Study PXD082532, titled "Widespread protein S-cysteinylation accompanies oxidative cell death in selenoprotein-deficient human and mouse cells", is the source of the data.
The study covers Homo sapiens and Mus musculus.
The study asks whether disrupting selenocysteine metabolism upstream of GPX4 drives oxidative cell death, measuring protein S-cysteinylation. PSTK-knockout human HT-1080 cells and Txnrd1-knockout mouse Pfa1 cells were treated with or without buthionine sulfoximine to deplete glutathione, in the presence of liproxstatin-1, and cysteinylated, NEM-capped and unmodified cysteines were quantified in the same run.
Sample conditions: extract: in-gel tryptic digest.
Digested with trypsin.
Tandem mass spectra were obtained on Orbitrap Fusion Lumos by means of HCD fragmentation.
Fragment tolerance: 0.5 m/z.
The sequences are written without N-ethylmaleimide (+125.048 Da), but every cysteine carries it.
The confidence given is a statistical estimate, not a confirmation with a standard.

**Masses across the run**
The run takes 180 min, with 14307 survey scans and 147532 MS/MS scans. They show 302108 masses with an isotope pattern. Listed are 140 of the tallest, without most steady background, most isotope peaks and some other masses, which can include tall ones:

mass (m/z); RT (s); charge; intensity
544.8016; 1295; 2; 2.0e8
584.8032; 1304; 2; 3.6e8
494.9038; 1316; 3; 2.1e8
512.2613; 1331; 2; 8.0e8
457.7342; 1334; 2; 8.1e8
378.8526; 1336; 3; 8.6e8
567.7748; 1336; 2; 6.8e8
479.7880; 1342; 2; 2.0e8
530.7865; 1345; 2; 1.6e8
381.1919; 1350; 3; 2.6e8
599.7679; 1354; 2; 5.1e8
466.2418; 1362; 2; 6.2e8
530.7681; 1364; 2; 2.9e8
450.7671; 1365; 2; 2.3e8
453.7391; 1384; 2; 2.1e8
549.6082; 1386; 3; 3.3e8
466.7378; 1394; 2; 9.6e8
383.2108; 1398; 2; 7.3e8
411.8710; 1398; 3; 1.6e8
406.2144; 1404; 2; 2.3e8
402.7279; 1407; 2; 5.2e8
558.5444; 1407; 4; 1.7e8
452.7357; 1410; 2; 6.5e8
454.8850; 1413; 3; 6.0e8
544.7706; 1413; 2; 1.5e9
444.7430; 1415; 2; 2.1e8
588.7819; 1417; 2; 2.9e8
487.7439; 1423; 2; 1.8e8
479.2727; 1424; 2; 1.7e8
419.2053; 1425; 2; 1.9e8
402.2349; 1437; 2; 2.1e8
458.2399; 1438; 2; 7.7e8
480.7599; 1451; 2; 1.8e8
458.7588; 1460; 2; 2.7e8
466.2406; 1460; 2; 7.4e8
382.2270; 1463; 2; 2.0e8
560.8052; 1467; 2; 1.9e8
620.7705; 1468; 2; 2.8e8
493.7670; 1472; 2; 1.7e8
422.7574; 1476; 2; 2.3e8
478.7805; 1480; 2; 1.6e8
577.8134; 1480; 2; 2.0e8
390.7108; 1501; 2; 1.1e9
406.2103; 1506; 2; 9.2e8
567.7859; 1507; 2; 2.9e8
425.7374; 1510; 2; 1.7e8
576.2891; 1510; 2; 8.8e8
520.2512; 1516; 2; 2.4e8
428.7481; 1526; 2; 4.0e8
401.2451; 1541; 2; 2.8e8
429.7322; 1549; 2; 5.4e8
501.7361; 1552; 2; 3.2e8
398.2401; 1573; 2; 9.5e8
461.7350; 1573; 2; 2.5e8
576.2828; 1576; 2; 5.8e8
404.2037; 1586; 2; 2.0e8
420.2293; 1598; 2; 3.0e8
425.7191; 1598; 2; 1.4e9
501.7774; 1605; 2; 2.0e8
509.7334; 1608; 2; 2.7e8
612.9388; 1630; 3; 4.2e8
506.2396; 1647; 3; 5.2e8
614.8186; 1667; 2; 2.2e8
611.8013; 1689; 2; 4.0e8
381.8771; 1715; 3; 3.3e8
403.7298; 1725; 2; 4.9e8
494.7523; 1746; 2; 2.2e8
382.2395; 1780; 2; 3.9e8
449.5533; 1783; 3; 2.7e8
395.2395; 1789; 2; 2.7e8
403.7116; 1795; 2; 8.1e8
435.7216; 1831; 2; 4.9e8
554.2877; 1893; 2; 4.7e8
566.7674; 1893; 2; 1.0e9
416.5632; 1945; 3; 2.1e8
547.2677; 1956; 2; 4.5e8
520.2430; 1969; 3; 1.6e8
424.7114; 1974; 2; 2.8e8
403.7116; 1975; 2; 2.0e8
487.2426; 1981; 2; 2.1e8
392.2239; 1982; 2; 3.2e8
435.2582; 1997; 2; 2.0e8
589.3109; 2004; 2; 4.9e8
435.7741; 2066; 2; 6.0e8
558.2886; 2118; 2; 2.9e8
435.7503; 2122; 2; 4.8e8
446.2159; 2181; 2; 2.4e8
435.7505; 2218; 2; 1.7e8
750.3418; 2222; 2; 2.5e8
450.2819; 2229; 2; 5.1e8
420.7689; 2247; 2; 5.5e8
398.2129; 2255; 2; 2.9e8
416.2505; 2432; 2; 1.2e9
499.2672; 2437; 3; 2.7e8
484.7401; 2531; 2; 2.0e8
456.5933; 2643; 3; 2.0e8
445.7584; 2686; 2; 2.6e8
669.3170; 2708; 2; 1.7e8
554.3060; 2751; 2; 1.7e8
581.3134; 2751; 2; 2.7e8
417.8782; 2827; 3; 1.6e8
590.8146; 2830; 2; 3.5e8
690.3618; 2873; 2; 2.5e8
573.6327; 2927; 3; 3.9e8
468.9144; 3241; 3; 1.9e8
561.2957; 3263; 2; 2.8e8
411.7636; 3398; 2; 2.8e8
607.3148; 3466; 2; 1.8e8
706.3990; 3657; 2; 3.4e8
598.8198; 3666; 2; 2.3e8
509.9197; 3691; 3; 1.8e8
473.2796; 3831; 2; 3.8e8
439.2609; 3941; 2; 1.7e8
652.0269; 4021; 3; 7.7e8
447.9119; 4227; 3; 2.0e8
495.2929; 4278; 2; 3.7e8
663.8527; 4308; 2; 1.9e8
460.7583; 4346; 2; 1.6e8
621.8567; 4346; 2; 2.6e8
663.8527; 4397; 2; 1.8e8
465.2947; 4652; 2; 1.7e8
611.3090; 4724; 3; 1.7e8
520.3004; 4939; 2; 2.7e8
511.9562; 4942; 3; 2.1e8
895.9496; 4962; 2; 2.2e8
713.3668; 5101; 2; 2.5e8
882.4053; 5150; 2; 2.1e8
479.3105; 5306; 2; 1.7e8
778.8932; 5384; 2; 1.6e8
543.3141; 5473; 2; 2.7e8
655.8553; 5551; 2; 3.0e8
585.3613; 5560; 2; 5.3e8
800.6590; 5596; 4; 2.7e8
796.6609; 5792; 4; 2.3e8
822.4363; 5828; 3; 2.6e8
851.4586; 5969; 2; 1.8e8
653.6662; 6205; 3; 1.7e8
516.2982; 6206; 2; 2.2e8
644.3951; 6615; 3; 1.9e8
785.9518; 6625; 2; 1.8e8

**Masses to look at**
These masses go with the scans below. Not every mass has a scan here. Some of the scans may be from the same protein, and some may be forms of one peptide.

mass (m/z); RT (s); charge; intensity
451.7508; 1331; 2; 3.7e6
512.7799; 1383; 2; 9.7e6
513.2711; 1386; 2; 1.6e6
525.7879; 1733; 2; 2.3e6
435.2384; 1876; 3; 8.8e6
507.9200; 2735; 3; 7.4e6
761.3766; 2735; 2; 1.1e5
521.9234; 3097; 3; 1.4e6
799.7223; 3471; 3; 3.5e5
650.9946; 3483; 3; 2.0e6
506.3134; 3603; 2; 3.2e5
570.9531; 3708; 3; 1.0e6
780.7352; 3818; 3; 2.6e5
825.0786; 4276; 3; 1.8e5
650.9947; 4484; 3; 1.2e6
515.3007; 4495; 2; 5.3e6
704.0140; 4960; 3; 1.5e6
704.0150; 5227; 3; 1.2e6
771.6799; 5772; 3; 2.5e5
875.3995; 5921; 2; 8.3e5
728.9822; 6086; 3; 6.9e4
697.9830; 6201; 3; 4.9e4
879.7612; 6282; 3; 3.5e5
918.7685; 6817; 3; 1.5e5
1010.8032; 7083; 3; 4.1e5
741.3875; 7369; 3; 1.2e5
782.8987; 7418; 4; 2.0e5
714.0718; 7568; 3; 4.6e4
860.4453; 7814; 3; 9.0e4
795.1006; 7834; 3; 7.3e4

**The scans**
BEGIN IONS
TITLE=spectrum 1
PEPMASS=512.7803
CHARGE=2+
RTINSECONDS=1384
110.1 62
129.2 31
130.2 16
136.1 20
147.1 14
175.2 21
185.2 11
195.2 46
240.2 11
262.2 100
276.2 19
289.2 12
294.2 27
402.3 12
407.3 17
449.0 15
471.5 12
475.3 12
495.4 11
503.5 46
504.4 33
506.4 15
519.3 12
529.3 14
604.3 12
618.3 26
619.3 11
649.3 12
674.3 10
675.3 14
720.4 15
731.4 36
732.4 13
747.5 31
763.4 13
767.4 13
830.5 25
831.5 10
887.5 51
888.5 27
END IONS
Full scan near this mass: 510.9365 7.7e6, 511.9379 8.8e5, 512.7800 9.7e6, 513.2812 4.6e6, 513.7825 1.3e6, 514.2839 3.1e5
Peak annotations: y2 at 262.2 | y9 at 887.5 | b2 at 195.2 | parent-H2O²⁺ at 503.5 | y7 at 731.4 | y9 13C at 888.5 | b3 at 294.2 | y6 at 618.3 | y8 at 830.5 | y1 at 175.2 | b3-H2O at 276.2 | b4 at 407.3 | b5 at 506.4 | b8 at 763.4 | y7 13C at 732.4 | y5 at 519.3 | b6²⁺ at 289.2 | y6 13C at 619.3 | y8 13C at 831.5
Candidates:
- HGVIVAADSR, 99%
Source protein: Proteasome subunit beta type-5 (PSMB5, P28074, Homo sapiens)

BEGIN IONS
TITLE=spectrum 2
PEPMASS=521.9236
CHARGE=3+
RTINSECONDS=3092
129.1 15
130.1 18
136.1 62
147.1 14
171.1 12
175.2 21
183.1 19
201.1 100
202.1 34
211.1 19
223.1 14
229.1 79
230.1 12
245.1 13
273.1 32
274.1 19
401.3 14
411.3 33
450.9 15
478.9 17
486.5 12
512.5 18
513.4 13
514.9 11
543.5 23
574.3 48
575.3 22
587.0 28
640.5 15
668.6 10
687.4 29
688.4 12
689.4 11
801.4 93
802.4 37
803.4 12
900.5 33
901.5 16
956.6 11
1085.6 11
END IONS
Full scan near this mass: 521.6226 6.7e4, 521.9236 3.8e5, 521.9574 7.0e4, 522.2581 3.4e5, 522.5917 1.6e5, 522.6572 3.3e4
Peak annotations: a2 at 201.1 | y6 at 801.4 | b2 at 229.1 | immonium Y at 136.1 | y4 at 574.3 | y6 13C at 802.4 | y7 at 900.5 | y3 at 411.3 | y5 at 687.4 | y11²⁺ at 587.0 | y10²⁺ at 543.5 | y4 13C at 575.3 | y1 at 175.2 | b2-H2O at 211.1 | a1 at 130.1 | y7 13C at 901.5 | y7²⁺ at 450.9 | y6²⁺ at 401.3 | y8²⁺ at 486.5 | y5 13C at 688.4 | y10 at 1085.6 | y9²⁺ at 514.9 | y12²⁺ at 668.6
Candidates:
- [+42.0106]-DAYSGGAVNLYHVR, 75%
- another sequence or form, 25%
Source protein: Proteasome subunit beta type-5 (PSMB5, P28074, Homo sapiens), if the peptide is right

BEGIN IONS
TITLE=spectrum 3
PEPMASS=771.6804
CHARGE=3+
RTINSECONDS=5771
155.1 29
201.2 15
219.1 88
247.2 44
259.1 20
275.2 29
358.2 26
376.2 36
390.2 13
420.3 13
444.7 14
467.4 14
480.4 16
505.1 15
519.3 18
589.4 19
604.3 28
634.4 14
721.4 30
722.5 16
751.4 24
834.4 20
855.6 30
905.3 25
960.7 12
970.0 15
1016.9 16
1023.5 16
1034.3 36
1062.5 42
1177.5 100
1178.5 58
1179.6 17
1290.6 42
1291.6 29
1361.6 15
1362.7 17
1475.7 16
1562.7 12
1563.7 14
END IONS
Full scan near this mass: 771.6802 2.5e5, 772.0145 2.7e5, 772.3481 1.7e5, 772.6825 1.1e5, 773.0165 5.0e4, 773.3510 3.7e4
Peak annotations: y9 at 1177.5 | a2 at 219.1 | y9 13C at 1178.5 | b2 at 247.2 | y8 at 1062.5 | y10 at 1290.6 | b3 at 376.2 | y17²⁺ at 1034.3 | y14²⁺ at 855.6 | y6 at 721.4 | y2 at 275.2 | y10 13C at 1291.6 | b5 at 604.3 | b3-H2O at 358.2 | y15²⁺ at 905.3 | b6 at 751.4 | y7 at 834.4 | y9²⁺ at 589.4 | y4 at 519.3 | y6 13C at 722.5 | y12 at 1475.7 | b9 at 1023.5 | b4 at 505.1 | y11 at 1361.6 | y5 at 634.4 | y13 13C at 1563.7 | y3 at 390.2 | y16-H2O²⁺ at 960.7 | y13 at 1562.7
Candidates:
- M[+15.9949]VEEVFSNAIDCLSDEDKK, 99%
Source protein: Exosome RNA helicase MTR4 (MTREX, P42285, Homo sapiens)

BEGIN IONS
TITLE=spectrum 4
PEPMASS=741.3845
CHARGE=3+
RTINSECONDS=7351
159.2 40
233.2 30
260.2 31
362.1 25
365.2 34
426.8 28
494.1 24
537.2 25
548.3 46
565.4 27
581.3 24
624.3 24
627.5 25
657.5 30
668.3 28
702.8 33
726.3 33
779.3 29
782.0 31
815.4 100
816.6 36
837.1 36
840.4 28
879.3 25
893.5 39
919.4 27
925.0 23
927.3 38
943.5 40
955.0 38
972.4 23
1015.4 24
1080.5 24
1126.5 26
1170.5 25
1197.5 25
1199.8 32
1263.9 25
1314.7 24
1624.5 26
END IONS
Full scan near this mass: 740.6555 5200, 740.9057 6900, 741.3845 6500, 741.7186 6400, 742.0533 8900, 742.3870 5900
Peak annotations: y7 at 815.4 | y8 at 943.5 | immonium W at 159.2 | b9 at 893.5 | y7 13C at 816.6 | y6 or b6 at 668.3 | y9²⁺ at 565.4 | b5-H2O at 537.2 | b19-H2O²⁺ at 1015.4 | y5 at 581.3 | y4 at 494.1
Candidates:
- APWSLLGPALSWQFSSYVGR, 90%
Source protein: Signal transducer and activator of transcription 2 (STAT2, P52630, Homo sapiens)

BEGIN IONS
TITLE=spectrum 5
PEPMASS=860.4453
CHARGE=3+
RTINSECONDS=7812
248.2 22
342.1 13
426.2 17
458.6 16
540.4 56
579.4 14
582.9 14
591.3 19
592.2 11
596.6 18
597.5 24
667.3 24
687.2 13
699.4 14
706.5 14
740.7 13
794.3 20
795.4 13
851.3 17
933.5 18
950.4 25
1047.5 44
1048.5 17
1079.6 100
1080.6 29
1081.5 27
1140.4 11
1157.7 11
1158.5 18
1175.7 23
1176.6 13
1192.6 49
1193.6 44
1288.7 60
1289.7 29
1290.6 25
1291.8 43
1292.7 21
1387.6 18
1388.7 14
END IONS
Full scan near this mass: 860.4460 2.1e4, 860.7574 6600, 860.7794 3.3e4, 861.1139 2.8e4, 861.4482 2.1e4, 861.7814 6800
Peak annotations: b11 at 1079.6 | y10 at 1288.7 | b11²⁺ at 540.4 | b12 at 1192.6 | y8 at 1047.5 | b12 13C at 1193.6 | b13 at 1291.8 | y10 13C at 1289.7 | b11 13C at 1080.6 | b10 at 950.4 | y9 at 1175.7 | y2 at 248.2 | b13 13C at 1292.7 | b8 at 794.3 | y5 at 591.3 | y9-NH3 at 1158.5 | y11 at 1387.6 | b10-NH3 at 933.5 | b12²⁺ at 596.6 | b9²⁺ at 426.2 | y8 13C at 1048.5 | b9 at 851.3 | y11 13C at 1388.7 | y6 at 706.5 | y9 13C at 1176.6 | b8 13C at 795.4 | y9-H2O or b21-H2O²⁺ at 1157.7
Candidates:
- LHAGATNEGVEIVLQCLDVMLTK, 99%
Source protein: Nucleolar complex protein 3 homolog (NOC3L, Q8WTT2, Homo sapiens)

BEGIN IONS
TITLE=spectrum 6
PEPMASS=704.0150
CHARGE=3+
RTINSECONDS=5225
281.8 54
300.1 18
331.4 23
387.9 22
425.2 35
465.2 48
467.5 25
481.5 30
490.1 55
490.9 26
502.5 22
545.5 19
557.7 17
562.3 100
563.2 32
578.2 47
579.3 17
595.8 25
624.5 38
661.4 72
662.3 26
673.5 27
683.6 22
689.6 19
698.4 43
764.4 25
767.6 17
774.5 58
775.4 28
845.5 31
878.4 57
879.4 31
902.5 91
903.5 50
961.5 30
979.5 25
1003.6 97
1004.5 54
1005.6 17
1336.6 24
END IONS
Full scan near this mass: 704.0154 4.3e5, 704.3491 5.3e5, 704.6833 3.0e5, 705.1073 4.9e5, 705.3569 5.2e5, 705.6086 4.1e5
Peak annotations: y4 at 562.3 | y9 at 1003.6 | y8 at 902.5 | y5 at 661.4 | y6 at 774.5 | b6 at 878.4 | y9 13C at 1004.5 | y4²⁺ at 281.8 | y8 13C at 903.5 | b3 at 465.2 | b4 at 578.2 | b10-H2O²⁺ at 624.5 | y3 at 425.2 | y4 13C at 563.2 | b6 13C at 879.4 | y7 at 845.5 | b7-H2O at 961.5 | y6 13C at 775.4 | y5 13C at 662.3 | b9-H2O²⁺ at 595.8 | b7 at 979.5 | b5 at 764.4 | b11 at 1336.6 | y5²⁺ at 331.4 | y9²⁺ at 502.5 | y6²⁺ at 387.9 | b8-H2O²⁺ at 545.5 | a2 at 300.1 | b4 13C at 579.3
Candidates:
- CVHIWNTQTGALVHSYR, 99%
Source protein: F-box-like/WD repeat-containing protein TBL1XR1 (TBL1XR1, Q9BZK7, Homo sapiens)

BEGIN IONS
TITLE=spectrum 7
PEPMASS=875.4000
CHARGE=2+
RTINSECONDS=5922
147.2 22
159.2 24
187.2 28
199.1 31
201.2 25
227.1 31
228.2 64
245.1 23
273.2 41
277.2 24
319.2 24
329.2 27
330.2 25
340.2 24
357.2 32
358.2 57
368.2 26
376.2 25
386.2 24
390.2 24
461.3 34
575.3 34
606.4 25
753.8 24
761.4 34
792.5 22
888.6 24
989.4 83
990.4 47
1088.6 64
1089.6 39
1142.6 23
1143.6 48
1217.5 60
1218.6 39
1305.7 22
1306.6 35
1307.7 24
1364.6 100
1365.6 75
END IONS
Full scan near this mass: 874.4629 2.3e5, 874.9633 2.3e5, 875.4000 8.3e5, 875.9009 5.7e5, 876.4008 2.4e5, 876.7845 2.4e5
Peak annotations: y11 at 1364.6 | y8 at 989.4 | y11 13C at 1365.6 | y9 at 1088.6 | y10 at 1217.5 | a5 at 358.2 | y8 13C at 990.4 | b4 at 273.2 | y10 13C at 1218.6 | y9 13C at 1089.6 | y6 at 575.3 | y7 or b8 at 761.4 | y5 at 461.3 | b5-H2O at 368.2 | y4 at 390.2 | y3 at 319.2 | b5 at 386.2 | y2-NH3 or a4 at 245.1 | y1 at 147.2
Candidates:
- GTGGIFEVCWNAAGDK, 99%
Source protein: F-box-like/WD repeat-containing protein TBL1XR1 (TBL1XR1, Q9BZK7, Homo sapiens)

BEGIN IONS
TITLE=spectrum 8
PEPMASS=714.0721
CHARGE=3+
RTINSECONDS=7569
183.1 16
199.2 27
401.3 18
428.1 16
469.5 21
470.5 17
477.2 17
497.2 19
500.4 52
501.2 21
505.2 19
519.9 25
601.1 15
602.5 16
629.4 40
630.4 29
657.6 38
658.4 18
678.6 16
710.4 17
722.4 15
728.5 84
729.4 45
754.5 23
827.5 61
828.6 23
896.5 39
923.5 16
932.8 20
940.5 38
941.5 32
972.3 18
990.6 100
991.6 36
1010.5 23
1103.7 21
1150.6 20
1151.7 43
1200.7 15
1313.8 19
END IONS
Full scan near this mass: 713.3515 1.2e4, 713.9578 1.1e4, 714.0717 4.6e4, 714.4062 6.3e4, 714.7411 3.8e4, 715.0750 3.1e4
Peak annotations: y8 at 990.6 | y6 at 728.5 | y7 at 827.5 | y4 at 500.4 | y6 13C at 729.4 | y5 at 629.4 | b9 at 940.5 | b12²⁺ at 657.6 | y8 13C at 991.6 | y7 13C at 828.6 | y4 13C at 501.2 | y9 at 1103.7 | b11 at 1150.6 | b12 at 1313.8 | y3 at 401.3 | y6-H2O at 710.4 | y10 at 1200.7 | y10²⁺ at 601.1
Candidates:
- VKPNSGELDPLYVVEVLLR, 99%
Source protein: Exosome RNA helicase MTR4 (MTREX, P42285, Homo sapiens)

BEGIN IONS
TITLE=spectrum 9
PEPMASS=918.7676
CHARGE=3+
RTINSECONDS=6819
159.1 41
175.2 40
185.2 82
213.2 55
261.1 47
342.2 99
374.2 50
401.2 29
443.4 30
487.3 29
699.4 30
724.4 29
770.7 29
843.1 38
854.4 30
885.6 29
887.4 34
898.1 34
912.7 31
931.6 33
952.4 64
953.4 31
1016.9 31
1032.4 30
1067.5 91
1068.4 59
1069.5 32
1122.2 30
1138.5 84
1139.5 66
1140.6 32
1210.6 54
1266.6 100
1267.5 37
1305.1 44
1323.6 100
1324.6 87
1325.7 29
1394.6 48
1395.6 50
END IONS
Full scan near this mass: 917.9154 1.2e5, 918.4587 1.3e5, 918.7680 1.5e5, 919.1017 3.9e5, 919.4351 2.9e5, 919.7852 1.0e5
Peak annotations: y11 at 1323.6 | y10 at 1266.6 | b3 at 342.2 | y7 at 1067.5 | y11 13C at 1324.6 | y8 at 1138.5 | a2 at 185.2 | y8 13C at 1139.5 | y6 at 952.4 | y7 13C at 1068.4 | b2 at 213.2 | y12 13C at 1395.6 | y12 at 1394.6 | immonium W at 159.1 | y1 at 175.2 | y10 13C at 1267.5 | y6 13C at 953.4 | parent-H2O³⁺ at 912.7 | y5 at 724.4
Candidates:
- VIEINPYLLGTM[+15.9949]AGGAADCSFWER, 90%
Source protein: Proteasome subunit beta type-5 (PSMB5, P28074, Homo sapiens)

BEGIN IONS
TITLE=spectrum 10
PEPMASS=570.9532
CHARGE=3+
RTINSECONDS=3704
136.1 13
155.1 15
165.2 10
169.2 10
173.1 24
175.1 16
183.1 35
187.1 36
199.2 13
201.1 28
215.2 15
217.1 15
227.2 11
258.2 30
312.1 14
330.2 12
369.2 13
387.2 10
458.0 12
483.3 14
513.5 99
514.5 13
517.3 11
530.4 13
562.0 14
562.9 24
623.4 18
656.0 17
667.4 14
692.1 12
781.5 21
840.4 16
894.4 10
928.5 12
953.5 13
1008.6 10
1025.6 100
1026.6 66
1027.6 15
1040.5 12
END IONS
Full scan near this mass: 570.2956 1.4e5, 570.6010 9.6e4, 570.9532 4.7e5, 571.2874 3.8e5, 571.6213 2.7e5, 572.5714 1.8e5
Peak annotations: y8 at 1025.6 | y8²⁺ at 513.5 | y8 13C at 1026.6 | b2-H2O at 183.1 | b2 at 201.1 | a2 at 173.1 | y9²⁺ at 562.9 | y6 at 781.5 | y11²⁺ or b12²⁺ at 656.0 | y1 at 175.1 | b3-H2O at 312.1 | y5 at 667.4 | y4 at 530.4 | b3 at 330.2 | y7 at 928.5 | y8-NH3 at 1008.6
Candidates:
- [+42.0106]-ASEAGEVPFNHEILR, 85%
- another sequence or form, 15%
Source protein: COP9 signalosome complex subunit 6 (COPS6, Q7L5N1, Homo sapiens)

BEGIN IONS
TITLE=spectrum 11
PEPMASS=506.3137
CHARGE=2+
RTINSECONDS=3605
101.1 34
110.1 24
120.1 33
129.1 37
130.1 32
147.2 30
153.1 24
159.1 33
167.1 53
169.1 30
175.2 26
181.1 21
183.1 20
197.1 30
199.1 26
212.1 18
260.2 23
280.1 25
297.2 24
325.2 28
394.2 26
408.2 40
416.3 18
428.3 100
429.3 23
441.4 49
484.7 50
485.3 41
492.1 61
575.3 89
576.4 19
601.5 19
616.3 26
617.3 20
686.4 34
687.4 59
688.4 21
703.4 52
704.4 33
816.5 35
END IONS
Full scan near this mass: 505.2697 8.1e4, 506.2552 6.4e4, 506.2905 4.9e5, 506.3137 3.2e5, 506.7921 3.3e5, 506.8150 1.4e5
Peak annotations: y7 at 687.4 | y8²⁺ at 408.2 | y1-H2O at 129.1 | b2 at 197.1 | y1 at 147.2 | a2 at 169.1 | b3 at 325.2 | y6 at 616.3 | a3 at 297.2 | y2 at 260.2 | y7 13C at 688.4 | y4 at 416.3
Candidates:
- [+26.0157]-LGQASLGVIK, 80%
- another sequence or form, 20%
Source protein: Nucleolar complex protein 3 homolog (NOC3L, Q8WTT2, Homo sapiens), if the peptide is right

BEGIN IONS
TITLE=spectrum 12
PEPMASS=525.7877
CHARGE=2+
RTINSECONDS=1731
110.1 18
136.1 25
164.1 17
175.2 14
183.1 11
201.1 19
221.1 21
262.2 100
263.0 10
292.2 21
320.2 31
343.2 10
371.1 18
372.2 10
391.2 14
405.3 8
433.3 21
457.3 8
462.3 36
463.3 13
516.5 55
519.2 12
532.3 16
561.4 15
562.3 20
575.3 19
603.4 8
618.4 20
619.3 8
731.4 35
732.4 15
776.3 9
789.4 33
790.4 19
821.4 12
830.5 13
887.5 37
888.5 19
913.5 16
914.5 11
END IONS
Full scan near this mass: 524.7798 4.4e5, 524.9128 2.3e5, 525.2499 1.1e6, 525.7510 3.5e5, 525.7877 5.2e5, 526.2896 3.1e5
Against scan 1, this peptide measures about 26.01 Da heavier. The peaks in common include that scan's y1, y2, y5, y6, y7, y8 and y9. Shifted by that mass: scan 1's b2 to 221.1, b3 to 320.2, b4 to 433.3, b5 to 532.3, b8 to 789.4.
Peak annotations: y2 at 262.2 | parent-H2O²⁺ at 516.5 | y9 at 887.5 | y7 at 731.4 | b8 at 789.4 | b3 at 320.2 | a1 at 136.1 | a3 at 292.2 | b2 at 221.1 | b4 at 433.3 | y6 at 618.4 | b8 13C at 790.4 | y9 13C at 888.5 | immonium H at 110.1 | b1 at 164.1 | b5 at 532.3 | y7 13C at 732.4 | y1 at 175.2 | y8 at 830.5 | y5 at 519.2 | a4 at 405.3 | b6 at 603.4 | y6 13C at 619.3
Candidates:
- [+26.0157]-HGVIVAADSR, 85%
- another sequence or form, 15%
Source protein: Proteasome subunit beta type-5 (PSMB5, P28074, Homo sapiens)

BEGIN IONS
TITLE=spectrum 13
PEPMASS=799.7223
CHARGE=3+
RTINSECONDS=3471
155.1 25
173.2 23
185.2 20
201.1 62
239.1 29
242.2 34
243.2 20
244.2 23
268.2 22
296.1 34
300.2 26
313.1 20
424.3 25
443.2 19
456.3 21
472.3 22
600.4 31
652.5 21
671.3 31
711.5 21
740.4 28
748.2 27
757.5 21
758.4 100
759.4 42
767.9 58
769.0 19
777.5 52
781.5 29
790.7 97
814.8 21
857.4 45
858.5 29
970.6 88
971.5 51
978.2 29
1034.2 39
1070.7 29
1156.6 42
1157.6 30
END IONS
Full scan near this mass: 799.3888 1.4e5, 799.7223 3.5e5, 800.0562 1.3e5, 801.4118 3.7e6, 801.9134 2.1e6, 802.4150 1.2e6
Peak annotations: y8 at 758.4 | y10 at 970.6 | b2 at 201.1 | y10 13C at 971.5 | y9 at 857.4 | y12 at 1156.6 | y8 13C at 759.4 | b3-H2O at 296.1 | y7 at 671.3 | y6 at 600.4 | y12 13C at 1157.6 | y9 13C at 858.5 | y18²⁺ at 978.2 | y8-H2O at 740.4 | b4-H2O at 424.3 | a2 at 173.2 | y18³⁺ at 652.5 | y16²⁺ at 814.8
Candidates:
- EAIQCVDNNQSVLVSAHTSAGK with an M+1 precursor, 85%
- another sequence or form, 15%
Source protein: Exosome RNA helicase MTR4 (MTREX, P42285, Homo sapiens)

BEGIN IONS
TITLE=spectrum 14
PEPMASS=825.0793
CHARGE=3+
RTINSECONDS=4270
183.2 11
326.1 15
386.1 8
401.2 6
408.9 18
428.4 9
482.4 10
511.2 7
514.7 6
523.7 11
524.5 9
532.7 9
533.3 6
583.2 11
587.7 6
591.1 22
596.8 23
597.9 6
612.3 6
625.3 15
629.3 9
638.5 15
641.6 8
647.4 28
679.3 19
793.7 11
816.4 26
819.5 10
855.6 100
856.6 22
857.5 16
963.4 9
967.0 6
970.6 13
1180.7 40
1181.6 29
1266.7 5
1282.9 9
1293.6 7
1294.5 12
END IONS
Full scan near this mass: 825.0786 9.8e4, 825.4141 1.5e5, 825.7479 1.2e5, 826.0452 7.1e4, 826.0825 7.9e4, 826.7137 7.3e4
Peak annotations: y8 at 855.6 | y11 at 1180.7 | y11 13C at 1181.6 | b11²⁺ at 647.4 | b7 at 816.4 | b10²⁺ at 596.8 | y8 13C at 856.6 | y11²⁺ at 591.1 | b6 at 679.3 | b7²⁺ at 408.9 | b11-H2O²⁺ at 638.5 | y9 at 970.6 | b3²⁺ at 183.2 | b8²⁺ at 482.4 | b8 at 963.4 | y8²⁺ at 428.4 | b9²⁺ at 532.7 | y12²⁺ at 641.6 | b11 at 1293.6
Candidates:
- RGEQADHFTQTPLDPGSQVLVR with a sodium ion in place of a proton (+21.982 Da); the site is not settled, 40%
- another sequence or form, 60%
Source protein: Alanyl-tRNA editing protein Aarsd1 (AARSD1, Q9BTE6, Homo sapiens), if the peptide is right

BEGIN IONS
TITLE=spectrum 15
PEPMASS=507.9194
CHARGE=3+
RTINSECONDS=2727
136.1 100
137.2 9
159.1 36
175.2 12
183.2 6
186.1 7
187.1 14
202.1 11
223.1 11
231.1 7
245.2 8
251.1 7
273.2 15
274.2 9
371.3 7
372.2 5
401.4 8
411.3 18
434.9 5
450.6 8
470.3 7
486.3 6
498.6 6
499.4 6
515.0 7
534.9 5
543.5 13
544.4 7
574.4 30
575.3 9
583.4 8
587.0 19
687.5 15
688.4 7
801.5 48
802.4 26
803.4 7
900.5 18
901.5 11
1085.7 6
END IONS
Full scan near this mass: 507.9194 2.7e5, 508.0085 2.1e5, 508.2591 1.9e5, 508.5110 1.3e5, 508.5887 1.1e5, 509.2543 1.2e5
Peak annotations: immonium Y at 136.1 | y6 at 801.5 | a2 at 159.1 | y4 at 574.4 | y6 13C at 802.4 | y11²⁺ at 587.0 | y3 at 411.3 | y7 at 900.5 | y5 at 687.5 | b2 at 187.1 | y10²⁺ at 543.5 | y1 at 175.2 | y7 13C at 901.5 | y4 13C at 575.3 | y2 at 274.2 | y6²⁺ at 401.4 | y5 13C at 688.4 | y9²⁺ at 515.0 | y10 at 1085.7 | y8²⁺ at 486.3
Candidates:
- DAYSGGAVNLYHVR, 99%
Source protein: Proteasome subunit beta type-5 (PSMB5, P28074, Homo sapiens)

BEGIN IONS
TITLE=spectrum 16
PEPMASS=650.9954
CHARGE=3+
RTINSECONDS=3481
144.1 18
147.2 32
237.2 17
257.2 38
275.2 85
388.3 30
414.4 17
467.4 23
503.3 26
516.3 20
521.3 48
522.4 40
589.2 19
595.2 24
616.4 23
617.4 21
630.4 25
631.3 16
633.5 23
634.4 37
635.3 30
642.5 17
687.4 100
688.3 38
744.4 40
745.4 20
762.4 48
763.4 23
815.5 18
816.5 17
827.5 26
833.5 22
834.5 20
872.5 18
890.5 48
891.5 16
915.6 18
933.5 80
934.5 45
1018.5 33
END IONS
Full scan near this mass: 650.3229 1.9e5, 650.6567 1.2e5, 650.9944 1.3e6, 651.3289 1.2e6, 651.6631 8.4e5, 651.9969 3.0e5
Peak annotations: y1 at 147.2
Candidates:
- NLTQIYTDWANHYLAK, 40%
- another sequence or form, 60%

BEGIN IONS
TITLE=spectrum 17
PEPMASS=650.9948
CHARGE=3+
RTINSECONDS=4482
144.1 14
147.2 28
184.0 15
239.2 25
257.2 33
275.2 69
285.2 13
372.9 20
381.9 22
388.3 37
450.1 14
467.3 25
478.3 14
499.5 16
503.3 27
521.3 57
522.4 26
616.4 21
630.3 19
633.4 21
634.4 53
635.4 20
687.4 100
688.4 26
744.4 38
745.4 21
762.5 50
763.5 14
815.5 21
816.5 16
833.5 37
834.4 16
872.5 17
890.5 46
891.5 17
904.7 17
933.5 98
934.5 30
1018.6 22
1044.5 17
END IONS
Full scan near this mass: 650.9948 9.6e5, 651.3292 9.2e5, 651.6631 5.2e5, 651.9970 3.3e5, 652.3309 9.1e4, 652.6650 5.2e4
Peak annotations: none
Candidates: no reliable match

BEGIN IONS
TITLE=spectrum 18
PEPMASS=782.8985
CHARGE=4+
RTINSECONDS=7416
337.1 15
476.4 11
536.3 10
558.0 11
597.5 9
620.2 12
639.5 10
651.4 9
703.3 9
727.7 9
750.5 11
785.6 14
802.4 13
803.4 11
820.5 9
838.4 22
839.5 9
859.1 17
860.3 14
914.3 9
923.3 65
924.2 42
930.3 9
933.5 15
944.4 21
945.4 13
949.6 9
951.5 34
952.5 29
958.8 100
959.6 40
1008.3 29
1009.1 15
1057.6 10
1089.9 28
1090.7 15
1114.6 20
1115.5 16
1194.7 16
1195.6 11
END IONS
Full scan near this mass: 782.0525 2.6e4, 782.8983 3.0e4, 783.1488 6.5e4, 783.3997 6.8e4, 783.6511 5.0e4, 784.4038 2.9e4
Peak annotations: y17²⁺ at 958.8 | y16²⁺ at 923.3 | b9 at 951.5 | y18²⁺ at 1008.3 | y19²⁺ at 1089.9 | b8 at 838.4 | y8 at 944.4 | b10 at 1114.6 | y14²⁺ at 859.1 | y10 at 1194.7 | b10 13C at 1115.5 | b3-H2O at 337.1 | b9-H2O at 933.5 | y13²⁺ at 785.6 | y8 13C at 945.4 | b6-H2O at 620.2 | b9²⁺ at 476.4 | y6 at 750.5 | y10 13C at 1195.6 | y17³⁺ at 639.5 | y9 at 1057.6 | y4 at 536.3 | y17-H2O²⁺ at 949.6 | y5 at 651.4 | b8 13C at 839.5
Candidates:
- EPQPGETVIYVAGAFDLFHIGHVDFLEK, 99%
Source protein: Ethanolamine-phosphate cytidylyltransferase (PCYT2, Q99447, Homo sapiens)

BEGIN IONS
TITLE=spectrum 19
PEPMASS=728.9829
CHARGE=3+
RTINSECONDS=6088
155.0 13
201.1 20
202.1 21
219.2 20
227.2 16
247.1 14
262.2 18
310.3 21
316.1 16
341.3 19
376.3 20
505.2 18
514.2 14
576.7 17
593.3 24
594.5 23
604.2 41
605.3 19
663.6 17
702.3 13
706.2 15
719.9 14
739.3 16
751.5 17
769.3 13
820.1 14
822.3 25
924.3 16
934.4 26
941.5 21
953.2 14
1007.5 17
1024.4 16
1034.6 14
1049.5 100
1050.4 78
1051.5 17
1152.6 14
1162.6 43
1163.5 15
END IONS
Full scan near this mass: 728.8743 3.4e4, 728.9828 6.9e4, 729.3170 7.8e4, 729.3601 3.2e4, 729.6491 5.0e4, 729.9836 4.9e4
Relative to scan 3, the neutral mass is about 128.09 Da lighter. The peaks in common include scan 3's b2, b4 and b5. Moved by the same mass: scan 3's y3 to 262.2 (y2 here), y6 to 593.3 (y5 here), y7 to 706.2 (y6 here), y8 to 934.4 (y7 here), y9 to 1049.5 (y8 here).
Peak annotations: y8 at 1049.5 | y8 13C at 1050.4 | y9 at 1162.6 | b5 at 604.2 | y7 at 934.4 | y5 at 593.3 | b3 or b6²⁺ at 376.3 | a2 at 219.2 | b5 13C at 605.3 | b4 at 505.2 | y2 at 262.2 | y9 13C at 1163.5 | y6 at 706.2 | b2 at 247.1
Candidates:
- M[+15.9949]VEEVFSNAIDCLSDEDK, 99%
Source protein: Exosome RNA helicase MTR4 (MTREX, P42285, Homo sapiens)

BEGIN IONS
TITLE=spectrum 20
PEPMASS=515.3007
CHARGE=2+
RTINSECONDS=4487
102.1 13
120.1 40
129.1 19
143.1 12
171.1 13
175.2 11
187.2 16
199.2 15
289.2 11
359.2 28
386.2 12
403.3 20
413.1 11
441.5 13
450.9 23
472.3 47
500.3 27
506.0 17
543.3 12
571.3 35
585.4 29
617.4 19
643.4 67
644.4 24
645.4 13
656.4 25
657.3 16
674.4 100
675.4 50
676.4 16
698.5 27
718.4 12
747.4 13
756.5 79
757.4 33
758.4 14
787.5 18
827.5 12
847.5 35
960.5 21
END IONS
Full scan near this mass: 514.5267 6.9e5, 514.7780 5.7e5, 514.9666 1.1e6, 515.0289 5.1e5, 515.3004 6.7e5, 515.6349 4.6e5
Peak annotations: none
Candidates: none found

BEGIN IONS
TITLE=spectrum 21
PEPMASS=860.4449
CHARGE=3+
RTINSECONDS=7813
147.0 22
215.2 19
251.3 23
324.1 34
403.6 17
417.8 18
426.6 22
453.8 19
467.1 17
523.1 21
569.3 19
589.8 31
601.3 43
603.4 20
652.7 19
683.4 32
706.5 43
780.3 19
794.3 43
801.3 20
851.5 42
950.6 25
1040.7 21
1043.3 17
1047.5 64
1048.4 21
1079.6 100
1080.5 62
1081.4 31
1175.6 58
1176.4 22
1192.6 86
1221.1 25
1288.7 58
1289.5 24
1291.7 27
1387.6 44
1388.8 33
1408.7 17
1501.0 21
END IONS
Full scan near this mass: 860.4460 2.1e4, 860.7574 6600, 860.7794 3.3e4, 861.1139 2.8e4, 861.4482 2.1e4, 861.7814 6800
The same precursor as scan 5 and at about the same time. Recurring here: that scan's b11, b12, b13, y6, y8, y9, y10 and y11.
Peak annotations: b11 at 1079.6 | b12 at 1192.6 | y8 at 1047.5 | b11 13C at 1080.5 | y9 at 1175.6 | y10 at 1288.7 | y11 at 1387.6 | y6 at 706.5 | b8 at 794.3 | b9 at 851.5 | y11 13C at 1388.8 | b13 at 1291.7 | b10 at 950.6 | b2 at 251.3 | y1 at 147.0 | b9²⁺ at 426.6 | y8 13C at 1048.4 | y12 at 1501.0
Candidates:
- LHAGATNEGVEIVLQCLDVMLTK, 99%
Source protein: Nucleolar complex protein 3 homolog (NOC3L, Q8WTT2, Homo sapiens)

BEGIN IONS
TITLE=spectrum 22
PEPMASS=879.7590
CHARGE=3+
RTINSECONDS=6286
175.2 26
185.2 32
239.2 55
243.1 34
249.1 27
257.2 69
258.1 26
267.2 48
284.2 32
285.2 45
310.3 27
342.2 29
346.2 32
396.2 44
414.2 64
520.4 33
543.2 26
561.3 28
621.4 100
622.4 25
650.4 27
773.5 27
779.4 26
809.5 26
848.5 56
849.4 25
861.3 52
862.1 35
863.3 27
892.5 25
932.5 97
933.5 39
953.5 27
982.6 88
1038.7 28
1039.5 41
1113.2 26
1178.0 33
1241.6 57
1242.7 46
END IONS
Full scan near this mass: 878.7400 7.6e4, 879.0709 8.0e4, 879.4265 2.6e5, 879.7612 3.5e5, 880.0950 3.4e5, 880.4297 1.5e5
Peak annotations: y11²⁺ at 621.4 | y8 at 932.5 | y18²⁺ at 982.6 | a2 at 257.2 | b3 at 414.2 | y11 at 1241.6 | y16²⁺ at 861.3 | b2-H2O or y2-NH3 at 267.2 | y11 13C at 1242.7 | b2 at 285.2 | b3-H2O at 396.2 | y19²⁺ at 1039.5 | y8 13C at 933.5 | b21²⁺ at 1178.0 | y4 at 520.4 | y2 at 284.2 | b4 at 561.3 | y15²⁺ or y21-H2O³⁺ at 779.4 | b4-H2O at 543.2
Candidates:
- [+42.0106]-ELEFLGWYTTGGPPDPSDIHVHK, 30%
- another sequence or form, 70%
Source protein: COP9 signalosome complex subunit 6 (COPS6, Q7L5N1, Homo sapiens), if the peptide is right

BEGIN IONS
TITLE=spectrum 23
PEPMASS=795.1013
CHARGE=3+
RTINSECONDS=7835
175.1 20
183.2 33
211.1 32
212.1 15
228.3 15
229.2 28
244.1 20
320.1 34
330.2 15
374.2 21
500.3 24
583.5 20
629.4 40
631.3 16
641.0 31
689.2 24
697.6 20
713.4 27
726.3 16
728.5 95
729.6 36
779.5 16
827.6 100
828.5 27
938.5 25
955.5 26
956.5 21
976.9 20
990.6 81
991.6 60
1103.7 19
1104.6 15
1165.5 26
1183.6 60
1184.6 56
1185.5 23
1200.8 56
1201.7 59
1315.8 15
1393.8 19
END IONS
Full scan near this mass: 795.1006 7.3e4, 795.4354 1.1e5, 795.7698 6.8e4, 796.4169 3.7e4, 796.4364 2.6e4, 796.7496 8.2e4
Against scan 8, this peptide measures about 243.09 Da heavier. Shared peaks include that scan's y4, y5, y6, y7, y8, y9 and y10. Shifted by that mass: that scan's b9 to 1183.6 (b11 here), b11 to 1393.8 (b13 here).
Peak annotations: y7 at 827.6 | y6 at 728.5 | y8 at 990.6 | y8 13C at 991.6 | b11 at 1183.6 | y10 at 1200.8 | b11 13C at 1184.6 | y5 at 629.4 | y6 13C at 729.6 | b12²⁺ at 641.0 | b11-H2O at 1165.5 | b9 at 955.5 | b9-NH3 at 938.5 | y4 at 500.3 | b2 at 244.1 | b13²⁺ at 697.6 | b11-H2O²⁺ at 583.5 | y1 at 175.1 | y9 at 1103.7 | b13 at 1393.8 | y9 13C at 1104.6 | y11 at 1315.8
Candidates:
- [+42.0106]-SNVKPNSGELDPLYVVEVLLR, 50%
- another sequence or form, 50%
Source protein: Exosome RNA helicase MTR4 (MTREX, P42285, Homo sapiens), if the peptide is right

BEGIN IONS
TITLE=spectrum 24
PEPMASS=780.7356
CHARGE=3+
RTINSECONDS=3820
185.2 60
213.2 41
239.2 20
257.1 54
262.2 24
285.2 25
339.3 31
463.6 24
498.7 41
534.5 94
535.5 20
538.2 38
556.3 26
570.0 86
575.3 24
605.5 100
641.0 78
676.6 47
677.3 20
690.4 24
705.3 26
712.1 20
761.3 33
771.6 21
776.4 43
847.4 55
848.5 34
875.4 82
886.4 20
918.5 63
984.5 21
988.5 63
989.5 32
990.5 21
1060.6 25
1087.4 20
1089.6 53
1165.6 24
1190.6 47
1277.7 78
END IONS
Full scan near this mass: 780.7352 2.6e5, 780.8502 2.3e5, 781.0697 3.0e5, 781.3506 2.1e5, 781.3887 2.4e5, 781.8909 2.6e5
Peak annotations: none
Candidates: no confident match

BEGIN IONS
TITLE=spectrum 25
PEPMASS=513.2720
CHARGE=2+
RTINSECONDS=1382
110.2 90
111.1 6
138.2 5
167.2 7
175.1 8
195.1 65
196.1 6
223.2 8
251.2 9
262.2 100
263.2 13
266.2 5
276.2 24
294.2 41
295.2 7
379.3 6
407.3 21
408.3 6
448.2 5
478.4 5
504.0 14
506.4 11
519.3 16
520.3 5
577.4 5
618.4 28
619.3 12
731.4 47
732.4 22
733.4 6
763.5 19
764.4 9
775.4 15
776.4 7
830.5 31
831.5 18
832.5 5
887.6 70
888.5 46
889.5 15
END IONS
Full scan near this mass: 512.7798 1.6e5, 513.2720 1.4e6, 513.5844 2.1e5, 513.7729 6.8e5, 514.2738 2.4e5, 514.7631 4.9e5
Peak annotations: y2 at 262.2 | y9 at 887.6 | b2 at 195.1 | y7 at 731.4 | y9 13C at 888.5 | b3 at 294.2 | y8 at 830.5 | y6 at 618.4 | b3-H2O at 276.2 | y7 13C at 732.4 | b4 at 407.3 | b8 at 763.5 | y8 13C at 831.5 | y5 at 519.3 | parent-H2O²⁺ at 504.0 | y6 13C at 619.3 | b5 at 506.4 | b8 13C at 764.4 | y5-H2O²⁺ at 251.2 | y1 at 175.1 | a2 at 167.2 | a4 at 379.3 | b4 13C at 408.3 | b6 at 577.4 | a3 at 266.2 | y5 13C at 520.3 | y4 at 448.2 | a5 at 478.4
Candidates:
- HGVIVAADSR with an M+1 precursor, 50%
- another sequence or form, 50%
Source protein: Proteasome subunit beta type-5 (PSMB5, P28074, Homo sapiens), if the peptide is right

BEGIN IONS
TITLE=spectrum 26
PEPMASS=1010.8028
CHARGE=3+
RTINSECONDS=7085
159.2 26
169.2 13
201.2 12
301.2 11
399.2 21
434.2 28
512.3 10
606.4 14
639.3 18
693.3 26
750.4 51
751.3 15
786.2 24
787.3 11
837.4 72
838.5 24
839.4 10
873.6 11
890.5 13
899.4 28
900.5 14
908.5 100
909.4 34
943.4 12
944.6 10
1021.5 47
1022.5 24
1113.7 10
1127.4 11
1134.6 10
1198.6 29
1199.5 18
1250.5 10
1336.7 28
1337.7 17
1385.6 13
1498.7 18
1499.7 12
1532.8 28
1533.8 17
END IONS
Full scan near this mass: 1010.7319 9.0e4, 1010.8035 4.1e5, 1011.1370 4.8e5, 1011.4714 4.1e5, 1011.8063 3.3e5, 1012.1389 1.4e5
Peak annotations: y10 at 908.5 | y9 at 837.4 | y8 at 750.4 | y11 at 1021.5 | y10 13C at 909.4 | b10 at 1198.6 | y16 at 1532.8 | y14 at 1336.7 | y4 at 434.2 | b8 at 899.4 | immonium W at 159.2 | y7 at 693.3 | b7 at 786.2 | y11 13C at 1022.5 | y9 13C at 838.5 | b10 13C at 1199.5 | b6 at 639.3 | b12 at 1498.7 | y14 13C at 1337.7 | y16 13C at 1533.8 | y8 13C at 751.3 | b8 13C at 900.5 | y6 at 606.4 | b12 13C at 1499.7 | b9 at 1127.4 | b7 13C at 787.3 | y12 at 1134.6 | a5 at 512.3
Candidates:
- GHESEVFICAWNPVSDLLASGSGDSTAR, 99%
Source protein: F-box-like/WD repeat-containing protein TBL1XR1 (TBL1XR1, Q9BZK7, Homo sapiens) (or a close relative)

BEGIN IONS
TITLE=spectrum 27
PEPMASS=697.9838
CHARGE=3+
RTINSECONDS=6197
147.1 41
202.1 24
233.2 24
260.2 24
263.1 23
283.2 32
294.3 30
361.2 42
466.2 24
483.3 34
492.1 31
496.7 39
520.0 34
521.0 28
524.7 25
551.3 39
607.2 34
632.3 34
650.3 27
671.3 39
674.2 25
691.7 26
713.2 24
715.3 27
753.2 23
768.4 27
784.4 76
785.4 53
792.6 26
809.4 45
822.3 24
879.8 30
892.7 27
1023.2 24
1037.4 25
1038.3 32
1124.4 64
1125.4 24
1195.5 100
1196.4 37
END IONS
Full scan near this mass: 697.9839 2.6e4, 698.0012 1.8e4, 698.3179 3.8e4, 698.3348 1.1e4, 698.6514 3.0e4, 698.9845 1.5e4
Peak annotations: y10 at 1195.5 | b7 at 784.4 | y9 at 1124.4 | y7 at 809.4 | y3 at 361.2 | y1 at 147.1 | b6 at 671.3 | y10 13C at 1196.4 | y5 at 607.2 | y13²⁺ at 768.4 | y8 at 1037.4 | y9 13C at 1125.4 | y2 at 260.2
Candidates:
- WDPTGNLLASCSDDMTLK, 99%
Source protein: F-box-like/WD repeat-containing protein TBL1XR1 (TBL1XR1, Q9BZK7, Homo sapiens)

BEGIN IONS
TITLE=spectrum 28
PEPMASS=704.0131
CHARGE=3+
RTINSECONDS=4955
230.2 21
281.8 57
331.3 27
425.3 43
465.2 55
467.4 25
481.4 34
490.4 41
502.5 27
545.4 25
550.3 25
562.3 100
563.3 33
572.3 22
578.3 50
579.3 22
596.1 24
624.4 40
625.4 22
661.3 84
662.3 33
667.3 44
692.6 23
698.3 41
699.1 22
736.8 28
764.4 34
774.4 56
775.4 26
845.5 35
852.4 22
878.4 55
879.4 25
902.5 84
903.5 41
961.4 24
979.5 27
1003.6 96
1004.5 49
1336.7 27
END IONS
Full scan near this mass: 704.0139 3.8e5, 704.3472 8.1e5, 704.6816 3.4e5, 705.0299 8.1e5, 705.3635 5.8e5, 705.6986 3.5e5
Same precursor as scan 6, but 4 min earlier. Shared peaks include scan 6's y4²⁺, y5, y5²⁺, y6, y7, y8, y9 and y9²⁺.
Peak annotations: y4 at 562.3 | y9 at 1003.6 | y5 at 661.3 | y8 at 902.5 | y4²⁺ at 281.8 | y6 at 774.4 | b3 at 465.2 | b6 at 878.4 | b4 at 578.3 | y9 13C at 1004.5 | y3 at 425.3 | b7²⁺ at 490.4 | parent-H2O³⁺ at 698.3 | y8 13C at 903.5 | b10-H2O²⁺ at 624.4 | y7 at 845.5 | b5 at 764.4 | y5 13C at 662.3 | y4 13C at 563.3 | y9²⁺ at 502.5 | b11 at 1336.7 | y5²⁺ at 331.3 | b7 at 979.5 | y6 13C at 775.4 | a4 at 550.3 | b8-H2O²⁺ at 545.4 | b6 13C at 879.4 | b7-H2O at 961.4 | b9-H2O²⁺ at 596.1 | b4 13C at 579.3
Candidates:
- CVHIWNTQTGALVHSYR, 99%
Source protein: F-box-like/WD repeat-containing protein TBL1XR1 (TBL1XR1, Q9BZK7, Homo sapiens)

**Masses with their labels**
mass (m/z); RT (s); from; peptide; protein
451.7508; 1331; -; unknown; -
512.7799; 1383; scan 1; HGVIVAADSR; PSMB5
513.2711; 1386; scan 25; HGVIVAADSR with an M+1 precursor (uncertain); PSMB5, if the peptide is right
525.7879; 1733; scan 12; [+26.0157]-HGVIVAADSR; PSMB5
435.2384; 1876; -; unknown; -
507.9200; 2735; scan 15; DAYSGGAVNLYHVR; PSMB5
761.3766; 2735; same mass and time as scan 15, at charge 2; DAYSGGAVNLYHVR; PSMB5
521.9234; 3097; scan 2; [+42.0106]-DAYSGGAVNLYHVR (uncertain); PSMB5, if the peptide is right
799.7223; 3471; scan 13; EAIQCVDNNQSVLVSAHTSAGK with an M+1 precursor; MTREX
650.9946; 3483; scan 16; NLTQIYTDWANHYLAK (only a guess); -
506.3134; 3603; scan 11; [+26.0157]-LGQASLGVIK (uncertain); NOC3L, if the peptide is right
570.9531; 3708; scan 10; [+42.0106]-ASEAGEVPFNHEILR; COPS6
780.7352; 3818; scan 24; unknown; -
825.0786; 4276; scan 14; RGEQADHFTQTPLDPGSQVLVR and a sodium ion in place of a proton (+21.982 Da), position not fixed by the fragments (only a guess); AARSD1, if the peptide is right
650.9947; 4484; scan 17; unknown; -
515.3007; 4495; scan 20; unknown; -
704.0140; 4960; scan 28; CVHIWNTQTGALVHSYR; TBL1XR1
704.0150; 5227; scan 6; CVHIWNTQTGALVHSYR; TBL1XR1
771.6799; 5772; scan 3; M[+15.9949]VEEVFSNAIDCLSDEDKK; MTREX
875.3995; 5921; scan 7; GTGGIFEVCWNAAGDK; TBL1XR1
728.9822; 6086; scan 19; M[+15.9949]VEEVFSNAIDCLSDEDK; MTREX
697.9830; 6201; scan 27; WDPTGNLLASCSDDMTLK; TBL1XR1
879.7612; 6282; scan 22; [+42.0106]-ELEFLGWYTTGGPPDPSDIHVHK (only a guess); COPS6, if the peptide is right
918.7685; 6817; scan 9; VIEINPYLLGTM[+15.9949]AGGAADCSFWER; PSMB5
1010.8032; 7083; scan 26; GHESEVFICAWNPVSDLLASGSGDSTAR; TBL1XR1 (or a close relative)
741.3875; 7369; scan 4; APWSLLGPALSWQFSSYVGR; STAT2
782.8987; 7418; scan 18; EPQPGETVIYVAGAFDLFHIGHVDFLEK; PCYT2
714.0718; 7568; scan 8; VKPNSGELDPLYVVEVLLR; MTREX
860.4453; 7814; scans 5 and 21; LHAGATNEGVEIVLQCLDVMLTK; NOC3L
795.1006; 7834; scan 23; [+42.0106]-SNVKPNSGELDPLYVVEVLLR (uncertain); MTREX, if the peptide is right

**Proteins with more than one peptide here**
- Scans 1, 9, 12 and 15: 3 peptides of Proteasome subunit beta type-5 (PSMB5, P28074, Homo sapiens). These scans cover residues 69-78, 93-116 and 226-239 of its 263 residues. Scans 2 and 25 may belong here too.
- Scans 3, 8, 13 and 19: 4 peptides of Exosome RNA helicase MTR4 (MTREX, P42285, Homo sapiens). These scans cover residues 146-167, 419-437 and 683-701 of its 1042 residues. Scan 23 may belong here too.
- Scans 6, 7, 26, 27 and 28: 4 peptides of F-box-like/WD repeat-containing protein TBL1XR1 (TBL1XR1, Q9BZK7, Homo sapiens). These scans cover residues 167-194, 357-374 and 465-497 of its 514 residues. 1 of the peptides could also come from a close relative.